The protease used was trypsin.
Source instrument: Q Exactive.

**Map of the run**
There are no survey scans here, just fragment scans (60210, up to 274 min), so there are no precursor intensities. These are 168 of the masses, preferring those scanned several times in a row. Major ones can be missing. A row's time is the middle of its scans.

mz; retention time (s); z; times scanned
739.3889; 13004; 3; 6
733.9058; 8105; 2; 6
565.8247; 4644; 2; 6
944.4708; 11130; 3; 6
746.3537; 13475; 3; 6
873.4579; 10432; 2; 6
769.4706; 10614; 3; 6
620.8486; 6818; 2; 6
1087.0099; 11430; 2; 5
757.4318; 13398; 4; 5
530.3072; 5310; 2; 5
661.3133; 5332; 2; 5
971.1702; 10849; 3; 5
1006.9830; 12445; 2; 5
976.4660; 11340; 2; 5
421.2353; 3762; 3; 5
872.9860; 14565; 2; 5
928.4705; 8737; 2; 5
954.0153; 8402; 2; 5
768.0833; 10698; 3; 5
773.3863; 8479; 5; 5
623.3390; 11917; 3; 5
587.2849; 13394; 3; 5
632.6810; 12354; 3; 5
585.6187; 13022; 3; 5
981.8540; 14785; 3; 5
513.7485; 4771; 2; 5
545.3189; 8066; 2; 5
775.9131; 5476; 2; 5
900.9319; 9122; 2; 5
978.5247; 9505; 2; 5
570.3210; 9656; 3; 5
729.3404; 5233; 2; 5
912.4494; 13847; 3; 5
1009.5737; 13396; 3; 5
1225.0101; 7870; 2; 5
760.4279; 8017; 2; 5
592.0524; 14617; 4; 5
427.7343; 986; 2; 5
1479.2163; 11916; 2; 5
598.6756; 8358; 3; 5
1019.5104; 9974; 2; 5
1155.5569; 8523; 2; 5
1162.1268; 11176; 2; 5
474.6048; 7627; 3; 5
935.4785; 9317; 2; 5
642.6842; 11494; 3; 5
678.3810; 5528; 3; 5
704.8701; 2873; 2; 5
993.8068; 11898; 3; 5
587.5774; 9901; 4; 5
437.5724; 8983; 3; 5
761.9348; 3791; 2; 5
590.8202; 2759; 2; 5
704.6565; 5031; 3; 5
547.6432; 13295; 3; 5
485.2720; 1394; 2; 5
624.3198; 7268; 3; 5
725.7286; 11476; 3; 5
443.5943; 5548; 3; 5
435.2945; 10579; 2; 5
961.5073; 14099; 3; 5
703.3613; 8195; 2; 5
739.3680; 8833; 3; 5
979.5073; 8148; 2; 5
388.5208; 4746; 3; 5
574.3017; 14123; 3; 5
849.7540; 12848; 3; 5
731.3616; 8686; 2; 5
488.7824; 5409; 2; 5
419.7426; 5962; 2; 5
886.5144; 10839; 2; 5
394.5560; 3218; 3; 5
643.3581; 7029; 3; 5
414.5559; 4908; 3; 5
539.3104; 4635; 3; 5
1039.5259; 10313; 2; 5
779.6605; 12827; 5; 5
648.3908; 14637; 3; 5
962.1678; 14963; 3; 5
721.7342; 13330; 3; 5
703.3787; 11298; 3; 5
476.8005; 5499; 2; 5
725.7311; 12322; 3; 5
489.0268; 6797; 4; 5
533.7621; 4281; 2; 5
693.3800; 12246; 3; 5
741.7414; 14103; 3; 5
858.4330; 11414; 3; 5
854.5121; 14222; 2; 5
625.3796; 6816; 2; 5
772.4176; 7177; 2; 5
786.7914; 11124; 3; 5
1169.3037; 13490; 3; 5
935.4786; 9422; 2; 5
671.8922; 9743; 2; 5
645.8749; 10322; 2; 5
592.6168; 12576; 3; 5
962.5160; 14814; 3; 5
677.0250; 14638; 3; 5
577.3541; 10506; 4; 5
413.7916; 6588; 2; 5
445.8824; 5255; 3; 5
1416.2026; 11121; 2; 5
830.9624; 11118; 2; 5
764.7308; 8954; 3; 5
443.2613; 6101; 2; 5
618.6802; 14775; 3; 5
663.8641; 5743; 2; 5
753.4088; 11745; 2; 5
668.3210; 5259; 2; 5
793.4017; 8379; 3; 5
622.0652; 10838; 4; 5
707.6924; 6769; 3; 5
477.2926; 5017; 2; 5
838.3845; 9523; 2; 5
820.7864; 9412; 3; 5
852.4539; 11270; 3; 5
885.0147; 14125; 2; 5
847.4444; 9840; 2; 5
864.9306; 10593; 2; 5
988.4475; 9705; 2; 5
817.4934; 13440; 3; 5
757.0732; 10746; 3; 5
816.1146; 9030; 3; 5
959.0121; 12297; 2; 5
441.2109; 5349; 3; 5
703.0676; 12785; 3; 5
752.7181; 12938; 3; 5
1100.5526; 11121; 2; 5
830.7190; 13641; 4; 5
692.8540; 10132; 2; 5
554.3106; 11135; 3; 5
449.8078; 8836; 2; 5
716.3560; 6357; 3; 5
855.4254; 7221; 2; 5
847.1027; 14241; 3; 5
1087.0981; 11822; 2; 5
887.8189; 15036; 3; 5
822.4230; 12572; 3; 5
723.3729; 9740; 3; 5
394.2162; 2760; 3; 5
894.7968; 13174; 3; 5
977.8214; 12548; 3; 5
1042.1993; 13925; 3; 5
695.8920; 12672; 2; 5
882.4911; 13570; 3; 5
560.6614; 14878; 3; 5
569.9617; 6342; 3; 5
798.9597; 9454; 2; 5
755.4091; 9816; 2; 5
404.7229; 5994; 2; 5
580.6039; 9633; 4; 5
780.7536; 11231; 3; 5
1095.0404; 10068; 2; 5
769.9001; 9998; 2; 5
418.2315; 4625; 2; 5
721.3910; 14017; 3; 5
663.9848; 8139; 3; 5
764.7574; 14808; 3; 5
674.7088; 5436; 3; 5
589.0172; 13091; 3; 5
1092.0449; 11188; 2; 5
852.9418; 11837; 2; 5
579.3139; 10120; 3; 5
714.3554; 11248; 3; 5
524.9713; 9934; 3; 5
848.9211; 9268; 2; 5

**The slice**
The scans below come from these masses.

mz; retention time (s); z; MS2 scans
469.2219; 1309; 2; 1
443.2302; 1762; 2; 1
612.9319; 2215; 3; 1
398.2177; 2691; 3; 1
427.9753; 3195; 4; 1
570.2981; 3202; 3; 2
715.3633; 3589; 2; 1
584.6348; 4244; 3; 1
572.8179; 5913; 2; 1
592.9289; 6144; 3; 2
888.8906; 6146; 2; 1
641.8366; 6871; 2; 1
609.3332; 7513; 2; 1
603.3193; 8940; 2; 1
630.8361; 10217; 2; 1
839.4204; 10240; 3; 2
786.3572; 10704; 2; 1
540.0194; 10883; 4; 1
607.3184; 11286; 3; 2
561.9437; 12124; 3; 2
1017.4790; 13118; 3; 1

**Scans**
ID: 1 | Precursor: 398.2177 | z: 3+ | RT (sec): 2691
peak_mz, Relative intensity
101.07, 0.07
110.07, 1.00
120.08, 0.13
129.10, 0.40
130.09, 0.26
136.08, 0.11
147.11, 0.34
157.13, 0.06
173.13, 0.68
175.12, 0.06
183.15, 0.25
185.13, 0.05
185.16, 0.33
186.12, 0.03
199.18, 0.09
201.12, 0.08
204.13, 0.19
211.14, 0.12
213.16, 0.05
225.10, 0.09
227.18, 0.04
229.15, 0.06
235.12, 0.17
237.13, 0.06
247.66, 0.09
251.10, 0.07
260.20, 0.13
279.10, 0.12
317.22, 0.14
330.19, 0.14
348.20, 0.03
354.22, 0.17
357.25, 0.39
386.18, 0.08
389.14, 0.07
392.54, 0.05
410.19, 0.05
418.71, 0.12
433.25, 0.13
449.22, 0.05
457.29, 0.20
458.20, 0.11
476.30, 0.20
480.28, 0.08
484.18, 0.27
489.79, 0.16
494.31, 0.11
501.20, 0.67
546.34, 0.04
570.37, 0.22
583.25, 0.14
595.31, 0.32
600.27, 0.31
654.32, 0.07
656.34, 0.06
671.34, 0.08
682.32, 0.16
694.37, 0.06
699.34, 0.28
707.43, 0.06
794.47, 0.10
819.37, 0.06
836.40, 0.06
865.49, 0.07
Assigned peaks: 110.07: H immonium | 129.10: y1-H2O | 130.09: y1-NH3 | 147.11: y1 | 183.15: int. PL-CO | 211.14: int. PL | 235.12: int. HP | 237.13: int. VH | 247.66: y4²⁺ | 260.20: y2 | 348.20: int. HPL | 357.25: y3 | 386.18: b3 | 392.54: precursor-NH3³⁺ | 410.19: b7-NH3²⁺ | 418.71: b7²⁺ | 433.25: int. VVHP | 476.30: y4-H2O | 484.18: b4-NH3 | 494.31: y4 | 501.20: b4 | 583.25: b5-NH3 | 600.27: b5 | 671.34: a6 | 682.32: b6-NH3 | 699.34: b6 | 819.37: b7-NH3 | 836.40: b7
Rank 1: (+43.01)-RGEDVVHPLK
Probability correct: 75%

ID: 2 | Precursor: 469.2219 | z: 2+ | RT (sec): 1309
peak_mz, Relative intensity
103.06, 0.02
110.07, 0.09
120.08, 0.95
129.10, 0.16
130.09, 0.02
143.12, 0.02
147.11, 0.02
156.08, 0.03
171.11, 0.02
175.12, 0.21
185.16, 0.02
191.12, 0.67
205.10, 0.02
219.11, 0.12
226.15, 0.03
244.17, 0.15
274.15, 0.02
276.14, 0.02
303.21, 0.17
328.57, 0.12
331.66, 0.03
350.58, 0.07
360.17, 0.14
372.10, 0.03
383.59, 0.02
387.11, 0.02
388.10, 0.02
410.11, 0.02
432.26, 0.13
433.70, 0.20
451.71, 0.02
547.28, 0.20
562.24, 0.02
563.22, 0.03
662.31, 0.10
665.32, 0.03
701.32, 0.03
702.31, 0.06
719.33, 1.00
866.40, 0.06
Assigned peaks: 120.08: F immonium | 143.12: int. GL-CO | 171.11: int. GL | 175.12: y1 | 191.12: a2 | 219.11: b2 | 274.15: y5²⁺ | 276.14: b3 | 331.66: y6²⁺ | 360.17: y7²⁺ | 432.26: y4 | 547.28: y5 | 662.31: y6 | 701.32: y7-H2O | 702.31: y7-NH3 | 719.33: y7
Rank 1: FAGDDSGLR
Probability correct: 75%

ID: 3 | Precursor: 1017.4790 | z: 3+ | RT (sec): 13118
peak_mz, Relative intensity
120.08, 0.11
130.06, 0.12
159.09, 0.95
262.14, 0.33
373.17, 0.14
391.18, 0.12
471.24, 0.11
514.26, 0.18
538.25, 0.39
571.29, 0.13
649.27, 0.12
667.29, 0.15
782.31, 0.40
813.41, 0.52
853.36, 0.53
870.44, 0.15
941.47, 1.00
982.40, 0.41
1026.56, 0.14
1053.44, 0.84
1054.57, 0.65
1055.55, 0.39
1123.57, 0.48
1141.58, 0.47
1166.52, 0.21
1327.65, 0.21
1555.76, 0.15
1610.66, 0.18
Assigned peaks: 120.08: F immonium | 159.09: W immonium | 262.14: y2 | 373.17: y3-H2O | 391.18: y3 | 538.25: y4 | 571.29: b11²⁺ | 649.27: y5-H2O | 667.29: y5 | 782.31: y6 | 853.36: y7 | 982.40: y8 | 1026.56: b10 | 1053.44: y9 | 1123.57: b11-H2O | 1141.58: b11 | 1166.52: y10 | 1327.65: b12 | 1555.76: b14 | 1610.66: y14
Rank 1: KIEDAIDGAIN(+0.98)WLDSNQLAEADEFEDK
Probability correct: 95%

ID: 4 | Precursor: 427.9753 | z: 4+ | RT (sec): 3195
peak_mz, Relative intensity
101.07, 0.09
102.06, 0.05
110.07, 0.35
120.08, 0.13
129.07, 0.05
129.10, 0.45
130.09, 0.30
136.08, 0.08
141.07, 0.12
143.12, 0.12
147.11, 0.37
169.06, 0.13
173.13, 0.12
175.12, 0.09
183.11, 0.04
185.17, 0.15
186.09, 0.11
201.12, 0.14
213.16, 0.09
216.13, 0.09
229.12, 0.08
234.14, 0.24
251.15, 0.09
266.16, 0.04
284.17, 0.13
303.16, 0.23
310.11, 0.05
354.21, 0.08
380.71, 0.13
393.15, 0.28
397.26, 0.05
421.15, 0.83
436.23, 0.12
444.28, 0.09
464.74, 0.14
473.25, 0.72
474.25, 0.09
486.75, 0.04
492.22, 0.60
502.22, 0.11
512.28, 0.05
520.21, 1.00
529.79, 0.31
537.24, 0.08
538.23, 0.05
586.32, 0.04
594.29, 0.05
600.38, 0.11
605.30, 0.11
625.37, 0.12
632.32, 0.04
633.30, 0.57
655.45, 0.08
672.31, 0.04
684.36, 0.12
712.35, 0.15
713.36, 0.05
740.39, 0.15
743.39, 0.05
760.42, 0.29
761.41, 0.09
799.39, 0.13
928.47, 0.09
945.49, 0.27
Assigned peaks: 101.07: Q immonium | 102.06: a1 | 110.07: H immonium | 129.10: y1-H2O | 130.09: y1-NH3 | 147.11: y1 | 169.06: b2-H2O | 173.13: int. LS-CO | 183.11: int. LS-H2O | 185.17: int. VI-CO | 186.09: int. GQ | 201.12: int. LS | 213.16: int. VI | 216.13: y2-H2O | 234.14: y2 | 310.11: int. GDH | 380.71: y6²⁺ | 421.15: b4-H2O | 436.23: y7-NH3²⁺ | 444.28: y4 | 464.74: y8-NH3²⁺ | 473.25: y8²⁺ | 502.22: int. GQC(+57.02)R | 520.21: b5-H2O | 529.79: y9²⁺ | 538.23: b5 | 600.38: y5 | 633.30: b11²⁺ | 743.39: y6-NH3 | 760.42: y6 | 928.47: y8-NH3 | 945.49: y8
Rank 1: EGDHVIIGQC(+57.02)RPLSK
Probability correct: 99%

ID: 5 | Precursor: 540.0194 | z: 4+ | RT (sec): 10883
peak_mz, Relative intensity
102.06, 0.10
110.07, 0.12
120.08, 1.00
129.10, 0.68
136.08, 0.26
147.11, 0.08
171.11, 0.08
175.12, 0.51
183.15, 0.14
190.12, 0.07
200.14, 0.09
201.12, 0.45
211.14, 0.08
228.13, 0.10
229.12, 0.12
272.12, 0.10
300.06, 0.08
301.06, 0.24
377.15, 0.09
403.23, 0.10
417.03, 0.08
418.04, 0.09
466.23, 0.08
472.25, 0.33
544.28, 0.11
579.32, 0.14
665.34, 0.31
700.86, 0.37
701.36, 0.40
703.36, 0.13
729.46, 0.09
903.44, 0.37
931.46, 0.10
Assigned peaks: none
Rank 1: none found

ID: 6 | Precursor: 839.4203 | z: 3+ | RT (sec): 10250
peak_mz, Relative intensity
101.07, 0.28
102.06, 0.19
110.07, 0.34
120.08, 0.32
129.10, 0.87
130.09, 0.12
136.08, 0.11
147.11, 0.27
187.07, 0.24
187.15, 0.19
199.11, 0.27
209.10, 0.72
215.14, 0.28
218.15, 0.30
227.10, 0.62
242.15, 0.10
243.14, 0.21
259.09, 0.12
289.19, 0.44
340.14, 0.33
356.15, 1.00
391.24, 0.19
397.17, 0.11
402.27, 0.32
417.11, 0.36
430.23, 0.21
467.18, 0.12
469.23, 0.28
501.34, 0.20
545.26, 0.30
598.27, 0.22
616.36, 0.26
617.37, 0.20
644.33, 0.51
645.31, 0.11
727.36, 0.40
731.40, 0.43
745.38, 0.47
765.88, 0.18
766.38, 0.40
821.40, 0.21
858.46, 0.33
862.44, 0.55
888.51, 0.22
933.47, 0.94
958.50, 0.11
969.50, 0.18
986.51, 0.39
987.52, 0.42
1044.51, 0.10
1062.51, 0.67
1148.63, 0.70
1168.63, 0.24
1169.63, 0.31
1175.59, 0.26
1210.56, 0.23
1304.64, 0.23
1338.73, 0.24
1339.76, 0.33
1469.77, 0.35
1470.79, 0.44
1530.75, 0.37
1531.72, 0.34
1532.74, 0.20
Assigned peaks: none
Rank 1: not identified

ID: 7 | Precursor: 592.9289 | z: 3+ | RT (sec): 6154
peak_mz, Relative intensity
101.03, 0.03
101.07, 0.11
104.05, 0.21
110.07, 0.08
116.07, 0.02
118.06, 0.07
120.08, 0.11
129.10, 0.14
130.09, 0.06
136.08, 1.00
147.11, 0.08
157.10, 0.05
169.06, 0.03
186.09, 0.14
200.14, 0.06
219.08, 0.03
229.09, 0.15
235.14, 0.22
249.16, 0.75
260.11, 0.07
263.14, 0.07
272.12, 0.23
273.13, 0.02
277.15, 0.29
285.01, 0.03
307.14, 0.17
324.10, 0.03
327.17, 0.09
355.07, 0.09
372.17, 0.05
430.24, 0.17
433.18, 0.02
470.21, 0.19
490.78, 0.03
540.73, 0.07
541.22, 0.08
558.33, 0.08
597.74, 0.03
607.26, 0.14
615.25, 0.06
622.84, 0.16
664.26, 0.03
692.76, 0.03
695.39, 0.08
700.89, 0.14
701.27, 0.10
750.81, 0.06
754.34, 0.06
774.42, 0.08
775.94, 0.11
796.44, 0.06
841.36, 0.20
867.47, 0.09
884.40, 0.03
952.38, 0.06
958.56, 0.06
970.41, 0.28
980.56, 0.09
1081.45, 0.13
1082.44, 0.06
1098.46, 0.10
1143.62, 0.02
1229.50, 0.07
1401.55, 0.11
Assigned peaks: 101.07: Q immonium | 104.05: M immonium | 110.07: H immonium | 120.08: F immonium | 129.10: y1-H2O | 130.09: y1-NH3 | 136.08: Y immonium | 147.11: y1 | 157.10: int. VG | 235.14: int. YV-CO | 249.16: a2 | 260.11: int. MQ | 263.14: int. YV | 272.12: int. VGD | 277.15: b2 | 307.14: y2 | 324.10: int. YC(+57.02) | 372.17: int. SFH | 470.21: y3 | 540.73: y8-H2O²⁺ | 541.22: y8-NH3²⁺ | 607.26: y4 | 615.25: y9²⁺ | 664.26: y10-NH3²⁺ | 692.76: y11-NH3²⁺ | 750.81: y12²⁺ | 754.34: y5 | 841.36: y6 | 970.41: y7 | 1081.45: y8-NH3 | 1098.46: y8 | 1229.50: y9 | 1401.55: y11
Rank 1: IYVGDMQESFHYC(+57.02)K
Probability correct: 99%

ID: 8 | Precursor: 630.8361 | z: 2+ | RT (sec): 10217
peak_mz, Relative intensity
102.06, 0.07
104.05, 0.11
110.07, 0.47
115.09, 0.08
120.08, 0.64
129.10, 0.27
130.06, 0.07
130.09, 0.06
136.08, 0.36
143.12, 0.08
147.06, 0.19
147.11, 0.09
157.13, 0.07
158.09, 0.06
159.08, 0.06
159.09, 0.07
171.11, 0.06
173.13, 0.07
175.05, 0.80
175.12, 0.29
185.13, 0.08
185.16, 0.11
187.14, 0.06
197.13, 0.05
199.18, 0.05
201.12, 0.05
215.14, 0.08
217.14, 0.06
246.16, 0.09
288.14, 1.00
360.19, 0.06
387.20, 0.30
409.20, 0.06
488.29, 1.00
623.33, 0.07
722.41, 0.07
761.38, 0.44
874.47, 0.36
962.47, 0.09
Assigned peaks: 102.06: E immonium | 104.05: M immonium | 120.08: F immonium | 129.10: y1-H2O | 130.09: y1-NH3 | 143.12: int. IG-CO | 147.06: a1 | 147.11: y1 | 171.11: int. IG | 175.05: b1 | 288.14: b2 | 387.20: b3 | 488.29: y4 | 761.38: y7 | 874.47: y8
Rank 1: (+43.01)-MLVIGSEPPFK
Probability correct: 90%

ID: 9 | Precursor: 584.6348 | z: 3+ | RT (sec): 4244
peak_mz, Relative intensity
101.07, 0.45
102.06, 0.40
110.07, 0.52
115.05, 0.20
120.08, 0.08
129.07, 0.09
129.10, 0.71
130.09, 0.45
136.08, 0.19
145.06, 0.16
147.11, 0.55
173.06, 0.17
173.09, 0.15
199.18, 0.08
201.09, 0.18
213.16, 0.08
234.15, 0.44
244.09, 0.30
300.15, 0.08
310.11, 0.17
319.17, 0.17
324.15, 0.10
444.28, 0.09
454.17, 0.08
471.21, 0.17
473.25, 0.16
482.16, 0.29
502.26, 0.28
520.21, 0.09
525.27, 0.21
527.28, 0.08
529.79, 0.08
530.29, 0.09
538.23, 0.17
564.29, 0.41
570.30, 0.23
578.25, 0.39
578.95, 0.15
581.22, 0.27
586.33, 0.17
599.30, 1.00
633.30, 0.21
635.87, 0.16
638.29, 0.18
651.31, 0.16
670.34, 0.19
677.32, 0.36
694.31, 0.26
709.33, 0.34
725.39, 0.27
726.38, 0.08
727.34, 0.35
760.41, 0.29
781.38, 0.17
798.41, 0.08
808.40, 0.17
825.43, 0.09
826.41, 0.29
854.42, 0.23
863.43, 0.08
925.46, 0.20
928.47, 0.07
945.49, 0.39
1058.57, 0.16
Relative to scan 4, the neutral mass is about 43.01 Da heavier. The peaks in common include scan 4's y1, y2, y4, y6, y8, y8²⁺ and y9²⁺.
Assigned peaks: 101.07: Q immonium | 102.06: E immonium | 110.07: H immonium | 129.10: y1-H2O | 130.09: y1-NH3 | 145.06: a1 | 147.11: y1 | 173.06: b1 | 234.15: y2 | 310.11: int. GDH | 444.28: y4 | 454.17: a4 | 473.25: y8²⁺ | 482.16: b4 | 527.28: y14³⁺ | 529.79: y9²⁺ | 530.29: y9²⁺ 13C | 578.95: precursor-NH3³⁺ | 581.22: b5 | 586.33: y10²⁺ | 635.87: y11²⁺ | 694.31: b6 | 760.41: y6 | 928.47: y8-NH3 | 945.49: y8 | 1058.57: y9
Rank 1: (+43.01)-EGDHVIIGQC(+57.02)RPLSK
Probability correct: 85%

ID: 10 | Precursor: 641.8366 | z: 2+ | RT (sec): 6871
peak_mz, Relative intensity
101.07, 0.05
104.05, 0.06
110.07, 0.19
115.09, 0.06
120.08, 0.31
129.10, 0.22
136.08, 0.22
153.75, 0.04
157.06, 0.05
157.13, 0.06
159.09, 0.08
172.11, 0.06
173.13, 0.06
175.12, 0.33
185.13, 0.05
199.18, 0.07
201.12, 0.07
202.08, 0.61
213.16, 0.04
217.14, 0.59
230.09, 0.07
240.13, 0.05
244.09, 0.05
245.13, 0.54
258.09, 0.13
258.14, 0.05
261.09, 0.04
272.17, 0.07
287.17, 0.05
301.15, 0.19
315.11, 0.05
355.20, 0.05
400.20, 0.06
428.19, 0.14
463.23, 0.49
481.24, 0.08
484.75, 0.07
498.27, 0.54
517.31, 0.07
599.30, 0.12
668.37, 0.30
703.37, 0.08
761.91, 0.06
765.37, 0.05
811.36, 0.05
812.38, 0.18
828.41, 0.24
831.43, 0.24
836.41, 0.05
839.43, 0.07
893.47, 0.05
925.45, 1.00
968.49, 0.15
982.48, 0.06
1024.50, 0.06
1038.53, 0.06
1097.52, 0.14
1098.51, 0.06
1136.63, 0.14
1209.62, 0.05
Assigned peaks: 104.05: M immonium | 175.12: y1 | 217.14: a2 | 230.09: int. PC(+57.02)-CO | 245.13: b2 | 258.09: int. PC(+57.02) | 315.11: int. PC(+57.02)G | 428.19: int. LPC(+57.02)G | 463.23: y8²⁺ | 481.24: y4-NH3 | 498.27: y4 | 668.37: y6 | 828.41: y7 | 925.45: y8 | 1038.53: y9
Rank 1: MLLPC(+57.02)GLPPER
Probability correct: 95%

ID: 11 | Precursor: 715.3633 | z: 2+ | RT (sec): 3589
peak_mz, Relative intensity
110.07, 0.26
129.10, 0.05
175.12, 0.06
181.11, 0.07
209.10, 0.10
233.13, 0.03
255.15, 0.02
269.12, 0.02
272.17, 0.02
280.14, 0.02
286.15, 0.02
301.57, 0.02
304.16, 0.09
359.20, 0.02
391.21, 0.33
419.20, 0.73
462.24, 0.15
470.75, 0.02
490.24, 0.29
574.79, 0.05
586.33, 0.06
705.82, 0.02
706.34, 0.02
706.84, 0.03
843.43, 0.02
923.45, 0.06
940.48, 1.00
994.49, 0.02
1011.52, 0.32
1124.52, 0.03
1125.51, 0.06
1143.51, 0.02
Assigned peaks: none
Rank 1: unidentified

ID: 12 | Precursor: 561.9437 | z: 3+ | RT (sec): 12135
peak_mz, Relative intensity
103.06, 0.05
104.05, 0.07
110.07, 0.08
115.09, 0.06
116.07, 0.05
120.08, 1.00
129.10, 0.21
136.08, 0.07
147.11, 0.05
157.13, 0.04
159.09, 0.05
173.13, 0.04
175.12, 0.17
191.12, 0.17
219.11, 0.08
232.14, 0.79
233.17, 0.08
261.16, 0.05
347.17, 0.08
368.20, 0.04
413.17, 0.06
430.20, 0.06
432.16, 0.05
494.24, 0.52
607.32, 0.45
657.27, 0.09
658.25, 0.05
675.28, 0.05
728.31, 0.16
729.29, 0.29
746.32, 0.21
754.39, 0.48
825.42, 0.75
Assigned peaks: 104.05: M immonium | 120.08: F immonium | 175.12: y1 | 191.12: int. AF-CO | 219.11: int. AF | 232.14: y2 | 233.17: int. FL-CO | 261.16: int. FL | 347.17: y3 | 413.17: b4-NH3 | 430.20: b4 | 432.16: int. DMNA | 494.24: y4 | 607.32: y5 | 657.27: b6-H2O | 658.25: b6-NH3 | 675.28: b6 | 728.31: b7-H2O | 729.29: b7-NH3 | 746.32: b7 | 754.39: y6 | 825.42: y7
Rank 1: QSVDMNAIAFLFDGR
Probability correct: 99%

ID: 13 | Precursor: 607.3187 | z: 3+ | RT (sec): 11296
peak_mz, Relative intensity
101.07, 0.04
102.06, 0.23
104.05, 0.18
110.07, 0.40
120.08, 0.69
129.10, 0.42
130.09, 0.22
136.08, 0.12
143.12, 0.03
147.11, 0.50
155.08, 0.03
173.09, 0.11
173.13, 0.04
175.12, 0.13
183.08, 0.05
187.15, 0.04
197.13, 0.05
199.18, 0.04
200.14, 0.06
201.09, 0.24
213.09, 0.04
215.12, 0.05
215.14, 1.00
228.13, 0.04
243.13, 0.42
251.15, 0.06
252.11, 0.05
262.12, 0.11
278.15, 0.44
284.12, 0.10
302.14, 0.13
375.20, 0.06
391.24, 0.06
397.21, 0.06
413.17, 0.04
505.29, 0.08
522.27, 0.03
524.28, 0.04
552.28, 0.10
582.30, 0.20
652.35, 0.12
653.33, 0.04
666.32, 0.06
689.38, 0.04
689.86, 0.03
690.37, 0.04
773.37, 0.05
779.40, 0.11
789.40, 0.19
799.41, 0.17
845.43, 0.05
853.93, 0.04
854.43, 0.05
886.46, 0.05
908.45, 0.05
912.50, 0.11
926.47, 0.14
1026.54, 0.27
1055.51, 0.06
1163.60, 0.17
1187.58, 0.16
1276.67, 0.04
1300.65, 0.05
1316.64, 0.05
Assigned peaks: 102.06: E immonium | 104.05: M immonium | 110.07: H immonium | 120.08: F immonium | 129.10: y1-H2O | 130.09: y1-NH3 | 147.11: y1 | 173.09: int. AE-CO | 183.08: int. AE-H2O | 200.14: int. NL-CO | 201.09: int. AE | 215.14: a2 | 228.13: int. NL | 243.13: b2 | 251.15: int. LH | 252.11: int. HN | 262.12: int. FN | 278.15: y2 | 284.12: int. AET-H2O | 302.14: int. AET | 375.20: int. NLF | 391.24: y3 | 505.29: y4 | 522.27: int. NLFF | 582.30: y9²⁺ | 652.35: y5 | 689.38: y11²⁺ | 789.40: y13²⁺ | 799.41: y6 | 908.45: b8 | 912.50: y7 | 1026.54: y8 | 1163.60: y9 | 1276.67: y10
Rank 1: VE(+14.02)AETLHNLFFNIMK
Probability correct: 80%

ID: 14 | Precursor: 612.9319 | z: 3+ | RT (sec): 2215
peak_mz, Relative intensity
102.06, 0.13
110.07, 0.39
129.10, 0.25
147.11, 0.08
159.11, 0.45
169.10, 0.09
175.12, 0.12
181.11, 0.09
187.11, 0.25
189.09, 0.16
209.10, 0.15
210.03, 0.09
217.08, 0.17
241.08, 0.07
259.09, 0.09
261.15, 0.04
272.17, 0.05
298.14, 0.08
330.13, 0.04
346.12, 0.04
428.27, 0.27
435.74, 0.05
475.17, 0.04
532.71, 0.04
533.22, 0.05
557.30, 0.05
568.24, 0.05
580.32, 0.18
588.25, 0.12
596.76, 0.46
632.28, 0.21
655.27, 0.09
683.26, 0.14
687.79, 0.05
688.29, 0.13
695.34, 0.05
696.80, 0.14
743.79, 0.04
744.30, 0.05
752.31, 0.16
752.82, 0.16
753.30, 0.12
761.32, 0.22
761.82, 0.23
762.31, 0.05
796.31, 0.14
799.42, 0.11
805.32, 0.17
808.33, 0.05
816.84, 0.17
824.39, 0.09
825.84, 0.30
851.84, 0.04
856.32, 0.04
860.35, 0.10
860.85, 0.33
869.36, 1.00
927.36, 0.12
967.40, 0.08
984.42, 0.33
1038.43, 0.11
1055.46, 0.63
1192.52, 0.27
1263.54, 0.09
Assigned peaks: 102.06: E immonium | 110.07: H immonium | 129.10: y1-H2O | 147.11: y1 | 159.11: a2 | 169.10: b2-H2O | 181.11: int. AH-CO | 187.11: b2 | 189.09: int. SE-CO | 209.10: int. AH | 217.08: int. SE | 241.08: int. EE-H2O | 259.09: int. EE | 261.15: y2 | 298.14: b3-H2O | 330.13: int. EEA | 346.12: int. SEE | 475.17: int. SEEE | 580.32: y4 | 588.25: y9-NH3²⁺ | 596.76: y9²⁺ | 632.28: y10²⁺ | 687.79: y11-H2O²⁺ | 688.29: y11-NH3²⁺ | 695.34: y5 | 696.80: y11²⁺ | 752.31: y12-H2O²⁺ | 752.82: y12-NH3²⁺ | 761.32: y12²⁺ | 761.82: y12²⁺ 13C | 816.84: y13-H2O²⁺ | 824.39: y6 | 825.84: y13²⁺ | 860.35: y14-H2O²⁺ | 860.85: y14-NH3²⁺ | 869.36: y14²⁺ | 967.40: y7-NH3 | 984.42: y7 | 1038.43: y8-NH3 | 1055.46: y8 | 1192.52: y9 | 1263.54: y10
Rank 1: VSEEEAHAC(+57.02)EDRYNK
Probability correct: 99%

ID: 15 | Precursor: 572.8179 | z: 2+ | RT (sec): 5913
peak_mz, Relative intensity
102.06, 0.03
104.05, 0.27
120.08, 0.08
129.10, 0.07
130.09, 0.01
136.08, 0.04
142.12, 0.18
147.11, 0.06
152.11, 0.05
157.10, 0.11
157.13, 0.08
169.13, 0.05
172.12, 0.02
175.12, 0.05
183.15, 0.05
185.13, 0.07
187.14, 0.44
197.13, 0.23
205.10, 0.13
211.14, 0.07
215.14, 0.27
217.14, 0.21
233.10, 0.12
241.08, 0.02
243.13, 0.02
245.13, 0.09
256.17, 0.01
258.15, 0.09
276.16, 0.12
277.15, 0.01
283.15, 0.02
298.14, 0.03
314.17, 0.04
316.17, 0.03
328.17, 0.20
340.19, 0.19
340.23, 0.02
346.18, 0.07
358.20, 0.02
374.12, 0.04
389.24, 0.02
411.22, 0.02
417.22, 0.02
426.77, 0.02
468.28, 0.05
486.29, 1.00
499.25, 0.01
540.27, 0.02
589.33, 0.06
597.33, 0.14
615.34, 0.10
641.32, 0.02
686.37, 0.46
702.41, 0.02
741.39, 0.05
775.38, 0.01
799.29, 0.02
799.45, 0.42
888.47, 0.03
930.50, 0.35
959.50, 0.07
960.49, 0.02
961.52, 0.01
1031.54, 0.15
Assigned peaks: none
Rank 1: unknown

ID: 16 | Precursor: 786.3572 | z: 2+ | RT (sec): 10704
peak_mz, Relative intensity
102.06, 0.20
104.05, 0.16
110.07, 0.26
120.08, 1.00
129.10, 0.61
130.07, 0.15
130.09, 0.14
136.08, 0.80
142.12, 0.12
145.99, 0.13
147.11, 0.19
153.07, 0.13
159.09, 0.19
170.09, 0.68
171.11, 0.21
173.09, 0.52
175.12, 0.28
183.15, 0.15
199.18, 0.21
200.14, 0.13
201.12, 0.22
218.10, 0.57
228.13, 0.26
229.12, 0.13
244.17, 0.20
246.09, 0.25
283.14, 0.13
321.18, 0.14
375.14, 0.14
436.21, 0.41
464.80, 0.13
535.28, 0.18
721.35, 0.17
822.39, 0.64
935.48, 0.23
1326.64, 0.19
Assigned peaks: 102.06: E immonium | 104.05: M immonium | 120.08: F immonium | 129.10: y1-H2O | 130.09: y1-NH3 | 147.11: y1 | 159.09: W immonium | 218.10: a2 | 246.09: b2 | 321.18: y3 | 375.14: b3 | 436.21: y4 | 535.28: y5 | 721.35: y6 | 822.39: y7 | 935.48: y8 | 1326.64: y11
Rank 1: NMEDFITWVDSSK
Probability correct: 99%

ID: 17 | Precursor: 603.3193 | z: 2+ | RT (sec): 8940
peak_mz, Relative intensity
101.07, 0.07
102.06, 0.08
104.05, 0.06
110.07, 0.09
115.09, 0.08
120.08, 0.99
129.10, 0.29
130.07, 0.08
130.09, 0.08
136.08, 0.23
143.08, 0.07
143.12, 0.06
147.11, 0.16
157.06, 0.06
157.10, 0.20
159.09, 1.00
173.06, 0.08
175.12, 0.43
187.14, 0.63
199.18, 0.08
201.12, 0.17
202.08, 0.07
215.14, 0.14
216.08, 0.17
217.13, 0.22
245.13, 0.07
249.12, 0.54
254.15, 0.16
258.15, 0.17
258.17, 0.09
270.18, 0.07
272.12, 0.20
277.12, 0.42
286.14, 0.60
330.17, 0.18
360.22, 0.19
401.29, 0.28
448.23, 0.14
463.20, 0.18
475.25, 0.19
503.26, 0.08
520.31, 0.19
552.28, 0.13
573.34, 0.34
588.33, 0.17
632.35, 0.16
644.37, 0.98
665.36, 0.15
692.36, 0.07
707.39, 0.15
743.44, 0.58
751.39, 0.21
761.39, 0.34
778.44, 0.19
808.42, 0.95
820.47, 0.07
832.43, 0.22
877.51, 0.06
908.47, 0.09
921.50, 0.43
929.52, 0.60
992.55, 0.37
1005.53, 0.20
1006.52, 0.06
Assigned peaks: 102.06: E immonium | 120.08: F immonium | 159.09: W immonium | 175.12: y1 | 249.12: a2 | 277.12: b2 | 286.14: int. GDL | 401.29: y3 | 463.20: b3 | 573.34: y5 | 644.37: y6 | 743.44: y7 | 929.52: y8
Rank 1: FEWVAGDLIR
Probability correct: 99%
Looks chimeric with: TIDVLLYVDR [z=2] - 215.14: b2 | 330.17: b3 | 552.28: y4 | 665.36: y5 | 877.51: y7 | 992.55: y8

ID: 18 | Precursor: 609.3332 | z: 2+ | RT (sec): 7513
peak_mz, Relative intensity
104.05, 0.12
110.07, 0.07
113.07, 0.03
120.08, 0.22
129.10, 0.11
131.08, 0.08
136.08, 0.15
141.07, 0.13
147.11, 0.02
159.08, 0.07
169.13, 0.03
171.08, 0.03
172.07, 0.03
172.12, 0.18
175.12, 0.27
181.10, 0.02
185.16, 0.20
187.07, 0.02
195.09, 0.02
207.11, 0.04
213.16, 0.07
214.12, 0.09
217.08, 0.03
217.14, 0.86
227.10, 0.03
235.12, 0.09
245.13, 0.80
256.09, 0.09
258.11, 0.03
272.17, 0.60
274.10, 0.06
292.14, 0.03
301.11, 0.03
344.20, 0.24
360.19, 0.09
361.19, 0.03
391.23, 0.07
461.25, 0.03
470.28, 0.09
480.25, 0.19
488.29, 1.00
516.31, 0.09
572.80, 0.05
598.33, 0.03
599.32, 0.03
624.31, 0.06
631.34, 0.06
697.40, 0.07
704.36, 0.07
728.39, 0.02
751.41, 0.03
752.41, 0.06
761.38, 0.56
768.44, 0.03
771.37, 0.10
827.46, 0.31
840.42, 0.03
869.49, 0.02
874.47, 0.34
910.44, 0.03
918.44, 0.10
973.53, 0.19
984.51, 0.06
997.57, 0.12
Compared with scan 8, this peptide measures about 43.01 Da lighter. Recurring here: scan 8's y1, y4, y7 and y8. Moved by the same mass: scan 8's b2 to 245.13, b3 to 344.20.
Assigned peaks: 104.05: M immonium | 120.08: F immonium | 129.10: y1-H2O | 147.11: y1 | 185.16: int. LV-CO | 213.16: int. LV | 217.08: int. SE | 217.14: a2 | 227.10: int. EP | 245.13: b2 | 256.09: int. GSE-H2O | 274.10: int. GSE | 344.20: b3 | 391.23: y3 | 470.28: y4-H2O | 488.29: y4 | 599.32: y5-H2O | 704.36: y6 | 761.38: y7 | 874.47: y8 | 973.53: y9
Rank 1: MLVIGSEPPFK
Probability correct: 99%

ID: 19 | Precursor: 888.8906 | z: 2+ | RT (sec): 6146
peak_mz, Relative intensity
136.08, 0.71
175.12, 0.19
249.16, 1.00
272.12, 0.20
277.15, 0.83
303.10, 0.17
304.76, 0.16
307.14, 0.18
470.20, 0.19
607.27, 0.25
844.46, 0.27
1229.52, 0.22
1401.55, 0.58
Same neutral mass as scan 7, at another charge and at about the same time. The peaks in common include that scan's b2, y2, y3, y4, y9 and y11.
Assigned peaks: 136.08: Y immonium | 249.16: a2 | 272.12: int. VGD | 277.15: b2 | 307.14: y2 | 470.20: y3 | 607.27: y4 | 1229.52: y9 | 1401.55: y11
Rank 1: IYVGDMQESFHYC(+57.02)K
Probability correct: 90%

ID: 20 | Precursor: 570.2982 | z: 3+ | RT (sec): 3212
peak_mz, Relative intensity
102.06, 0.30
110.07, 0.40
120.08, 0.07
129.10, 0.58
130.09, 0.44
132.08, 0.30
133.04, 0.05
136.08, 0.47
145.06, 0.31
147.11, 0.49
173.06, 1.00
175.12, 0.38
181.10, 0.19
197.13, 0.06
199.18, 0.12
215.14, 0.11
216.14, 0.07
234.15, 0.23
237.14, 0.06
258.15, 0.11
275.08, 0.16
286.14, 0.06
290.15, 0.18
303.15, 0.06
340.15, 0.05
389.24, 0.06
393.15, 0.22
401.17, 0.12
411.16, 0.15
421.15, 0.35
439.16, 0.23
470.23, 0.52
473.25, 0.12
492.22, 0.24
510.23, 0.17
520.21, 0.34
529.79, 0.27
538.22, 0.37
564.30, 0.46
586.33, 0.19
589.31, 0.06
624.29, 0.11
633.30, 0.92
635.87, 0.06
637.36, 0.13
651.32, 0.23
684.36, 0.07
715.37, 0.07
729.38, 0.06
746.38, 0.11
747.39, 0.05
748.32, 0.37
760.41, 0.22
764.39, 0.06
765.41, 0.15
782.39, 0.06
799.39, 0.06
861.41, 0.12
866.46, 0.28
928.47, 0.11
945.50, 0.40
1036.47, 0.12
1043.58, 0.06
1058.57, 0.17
Same neutral mass as scan 4, in a different charge state and at about the same time. Recurring here: scan 4's b5, b11²⁺, y1, y2, y6, y8, y8²⁺ and y9²⁺.
Assigned peaks: 102.06: a1 | 110.07: H immonium | 129.10: y1-H2O | 130.09: y1-NH3 | 133.04: C(cam) immonium | 145.06: int. GD-CO | 147.11: y1 | 173.06: int. GD | 216.14: y2-H2O | 234.15: y2 | 237.14: int. HV | 411.16: a4 | 421.15: b4-H2O | 439.16: b4 | 473.25: y8²⁺ | 520.21: b5-H2O | 529.79: y9²⁺ | 538.22: b5 | 564.30: precursor-H2O³⁺ | 586.33: y10²⁺ | 624.29: b11-H2O²⁺ | 633.30: b11²⁺ | 635.87: y11²⁺ | 651.32: b6 | 729.38: b13-H2O²⁺ | 746.38: b7-H2O | 760.41: y6 | 764.39: b7 | 928.47: y8-NH3 | 945.50: y8 | 1058.57: y9
Rank 1: EGDHVIIGQC(+57.02)RPLSK
Probability correct: 99%

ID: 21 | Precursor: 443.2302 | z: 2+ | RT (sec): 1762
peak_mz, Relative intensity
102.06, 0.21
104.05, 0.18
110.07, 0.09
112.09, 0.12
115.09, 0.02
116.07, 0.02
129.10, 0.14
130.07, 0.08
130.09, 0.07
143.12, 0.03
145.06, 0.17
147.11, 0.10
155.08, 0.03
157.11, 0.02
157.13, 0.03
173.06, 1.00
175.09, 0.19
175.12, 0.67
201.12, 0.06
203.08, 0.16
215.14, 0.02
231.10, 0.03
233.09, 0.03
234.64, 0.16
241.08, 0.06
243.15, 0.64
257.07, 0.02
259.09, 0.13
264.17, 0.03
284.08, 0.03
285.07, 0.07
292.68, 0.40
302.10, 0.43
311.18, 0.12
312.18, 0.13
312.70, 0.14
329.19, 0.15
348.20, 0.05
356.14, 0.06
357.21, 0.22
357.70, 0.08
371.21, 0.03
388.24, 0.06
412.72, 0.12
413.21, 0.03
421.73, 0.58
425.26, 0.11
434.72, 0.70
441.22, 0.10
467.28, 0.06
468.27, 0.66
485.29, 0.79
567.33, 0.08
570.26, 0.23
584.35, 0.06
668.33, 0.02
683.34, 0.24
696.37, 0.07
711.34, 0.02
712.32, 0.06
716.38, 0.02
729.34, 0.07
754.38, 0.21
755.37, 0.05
Assigned peaks: 102.06: E immonium | 112.09: R-NH3 immonium | 145.06: a1 | 155.08: int. PG | 157.11: y1-H2O | 173.06: b1 | 175.12: y1 | 234.64: y4-NH3²⁺ | 243.15: y4²⁺ | 284.08: b2-H2O | 292.68: y5²⁺ | 302.10: b2 | 311.18: int. PGR | 348.20: y6-H2O²⁺ | 357.21: y6²⁺ | 371.21: y3-NH3 | 388.24: y3 | 434.72: precursor-NH3²⁺ | 467.28: y4-H2O | 468.27: y4-NH3 | 485.29: y4 | 567.33: y5-NH3 | 683.34: a6 | 711.34: b6
Rank 1: (+43.01)-EEVPGRR
Probability correct: 90%

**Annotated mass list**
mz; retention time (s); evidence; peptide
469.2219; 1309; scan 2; FAGDDSGLR (uncertain)
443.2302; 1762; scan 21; (+43.01)-EEVPGRR
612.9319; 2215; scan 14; VSEEEAHAC(+57.02)EDRYNK
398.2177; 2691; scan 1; (+43.01)-RGEDVVHPLK (uncertain)
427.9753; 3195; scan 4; EGDHVIIGQC(+57.02)RPLSK
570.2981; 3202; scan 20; EGDHVIIGQC(+57.02)RPLSK
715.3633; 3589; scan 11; unlabelled
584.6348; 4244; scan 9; (+43.01)-EGDHVIIGQC(+57.02)RPLSK
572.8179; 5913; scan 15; unlabelled
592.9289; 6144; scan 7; IYVGDMQESFHYC(+57.02)K
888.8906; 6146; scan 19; IYVGDMQESFHYC(+57.02)K
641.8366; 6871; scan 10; MLLPC(+57.02)GLPPER
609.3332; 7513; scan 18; MLVIGSEPPFK
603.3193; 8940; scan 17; FEWVAGDLIR
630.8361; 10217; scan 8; (+43.01)-MLVIGSEPPFK
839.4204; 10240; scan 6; unlabelled
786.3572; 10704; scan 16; NMEDFITWVDSSK
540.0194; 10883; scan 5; unlabelled
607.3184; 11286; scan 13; VE(+14.02)AETLHNLFFNIMK (uncertain)
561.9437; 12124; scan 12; QSVDMNAIAFLFDGR
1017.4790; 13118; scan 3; KIEDAIDGAIN(+0.98)WLDSNQLAEADEFEDK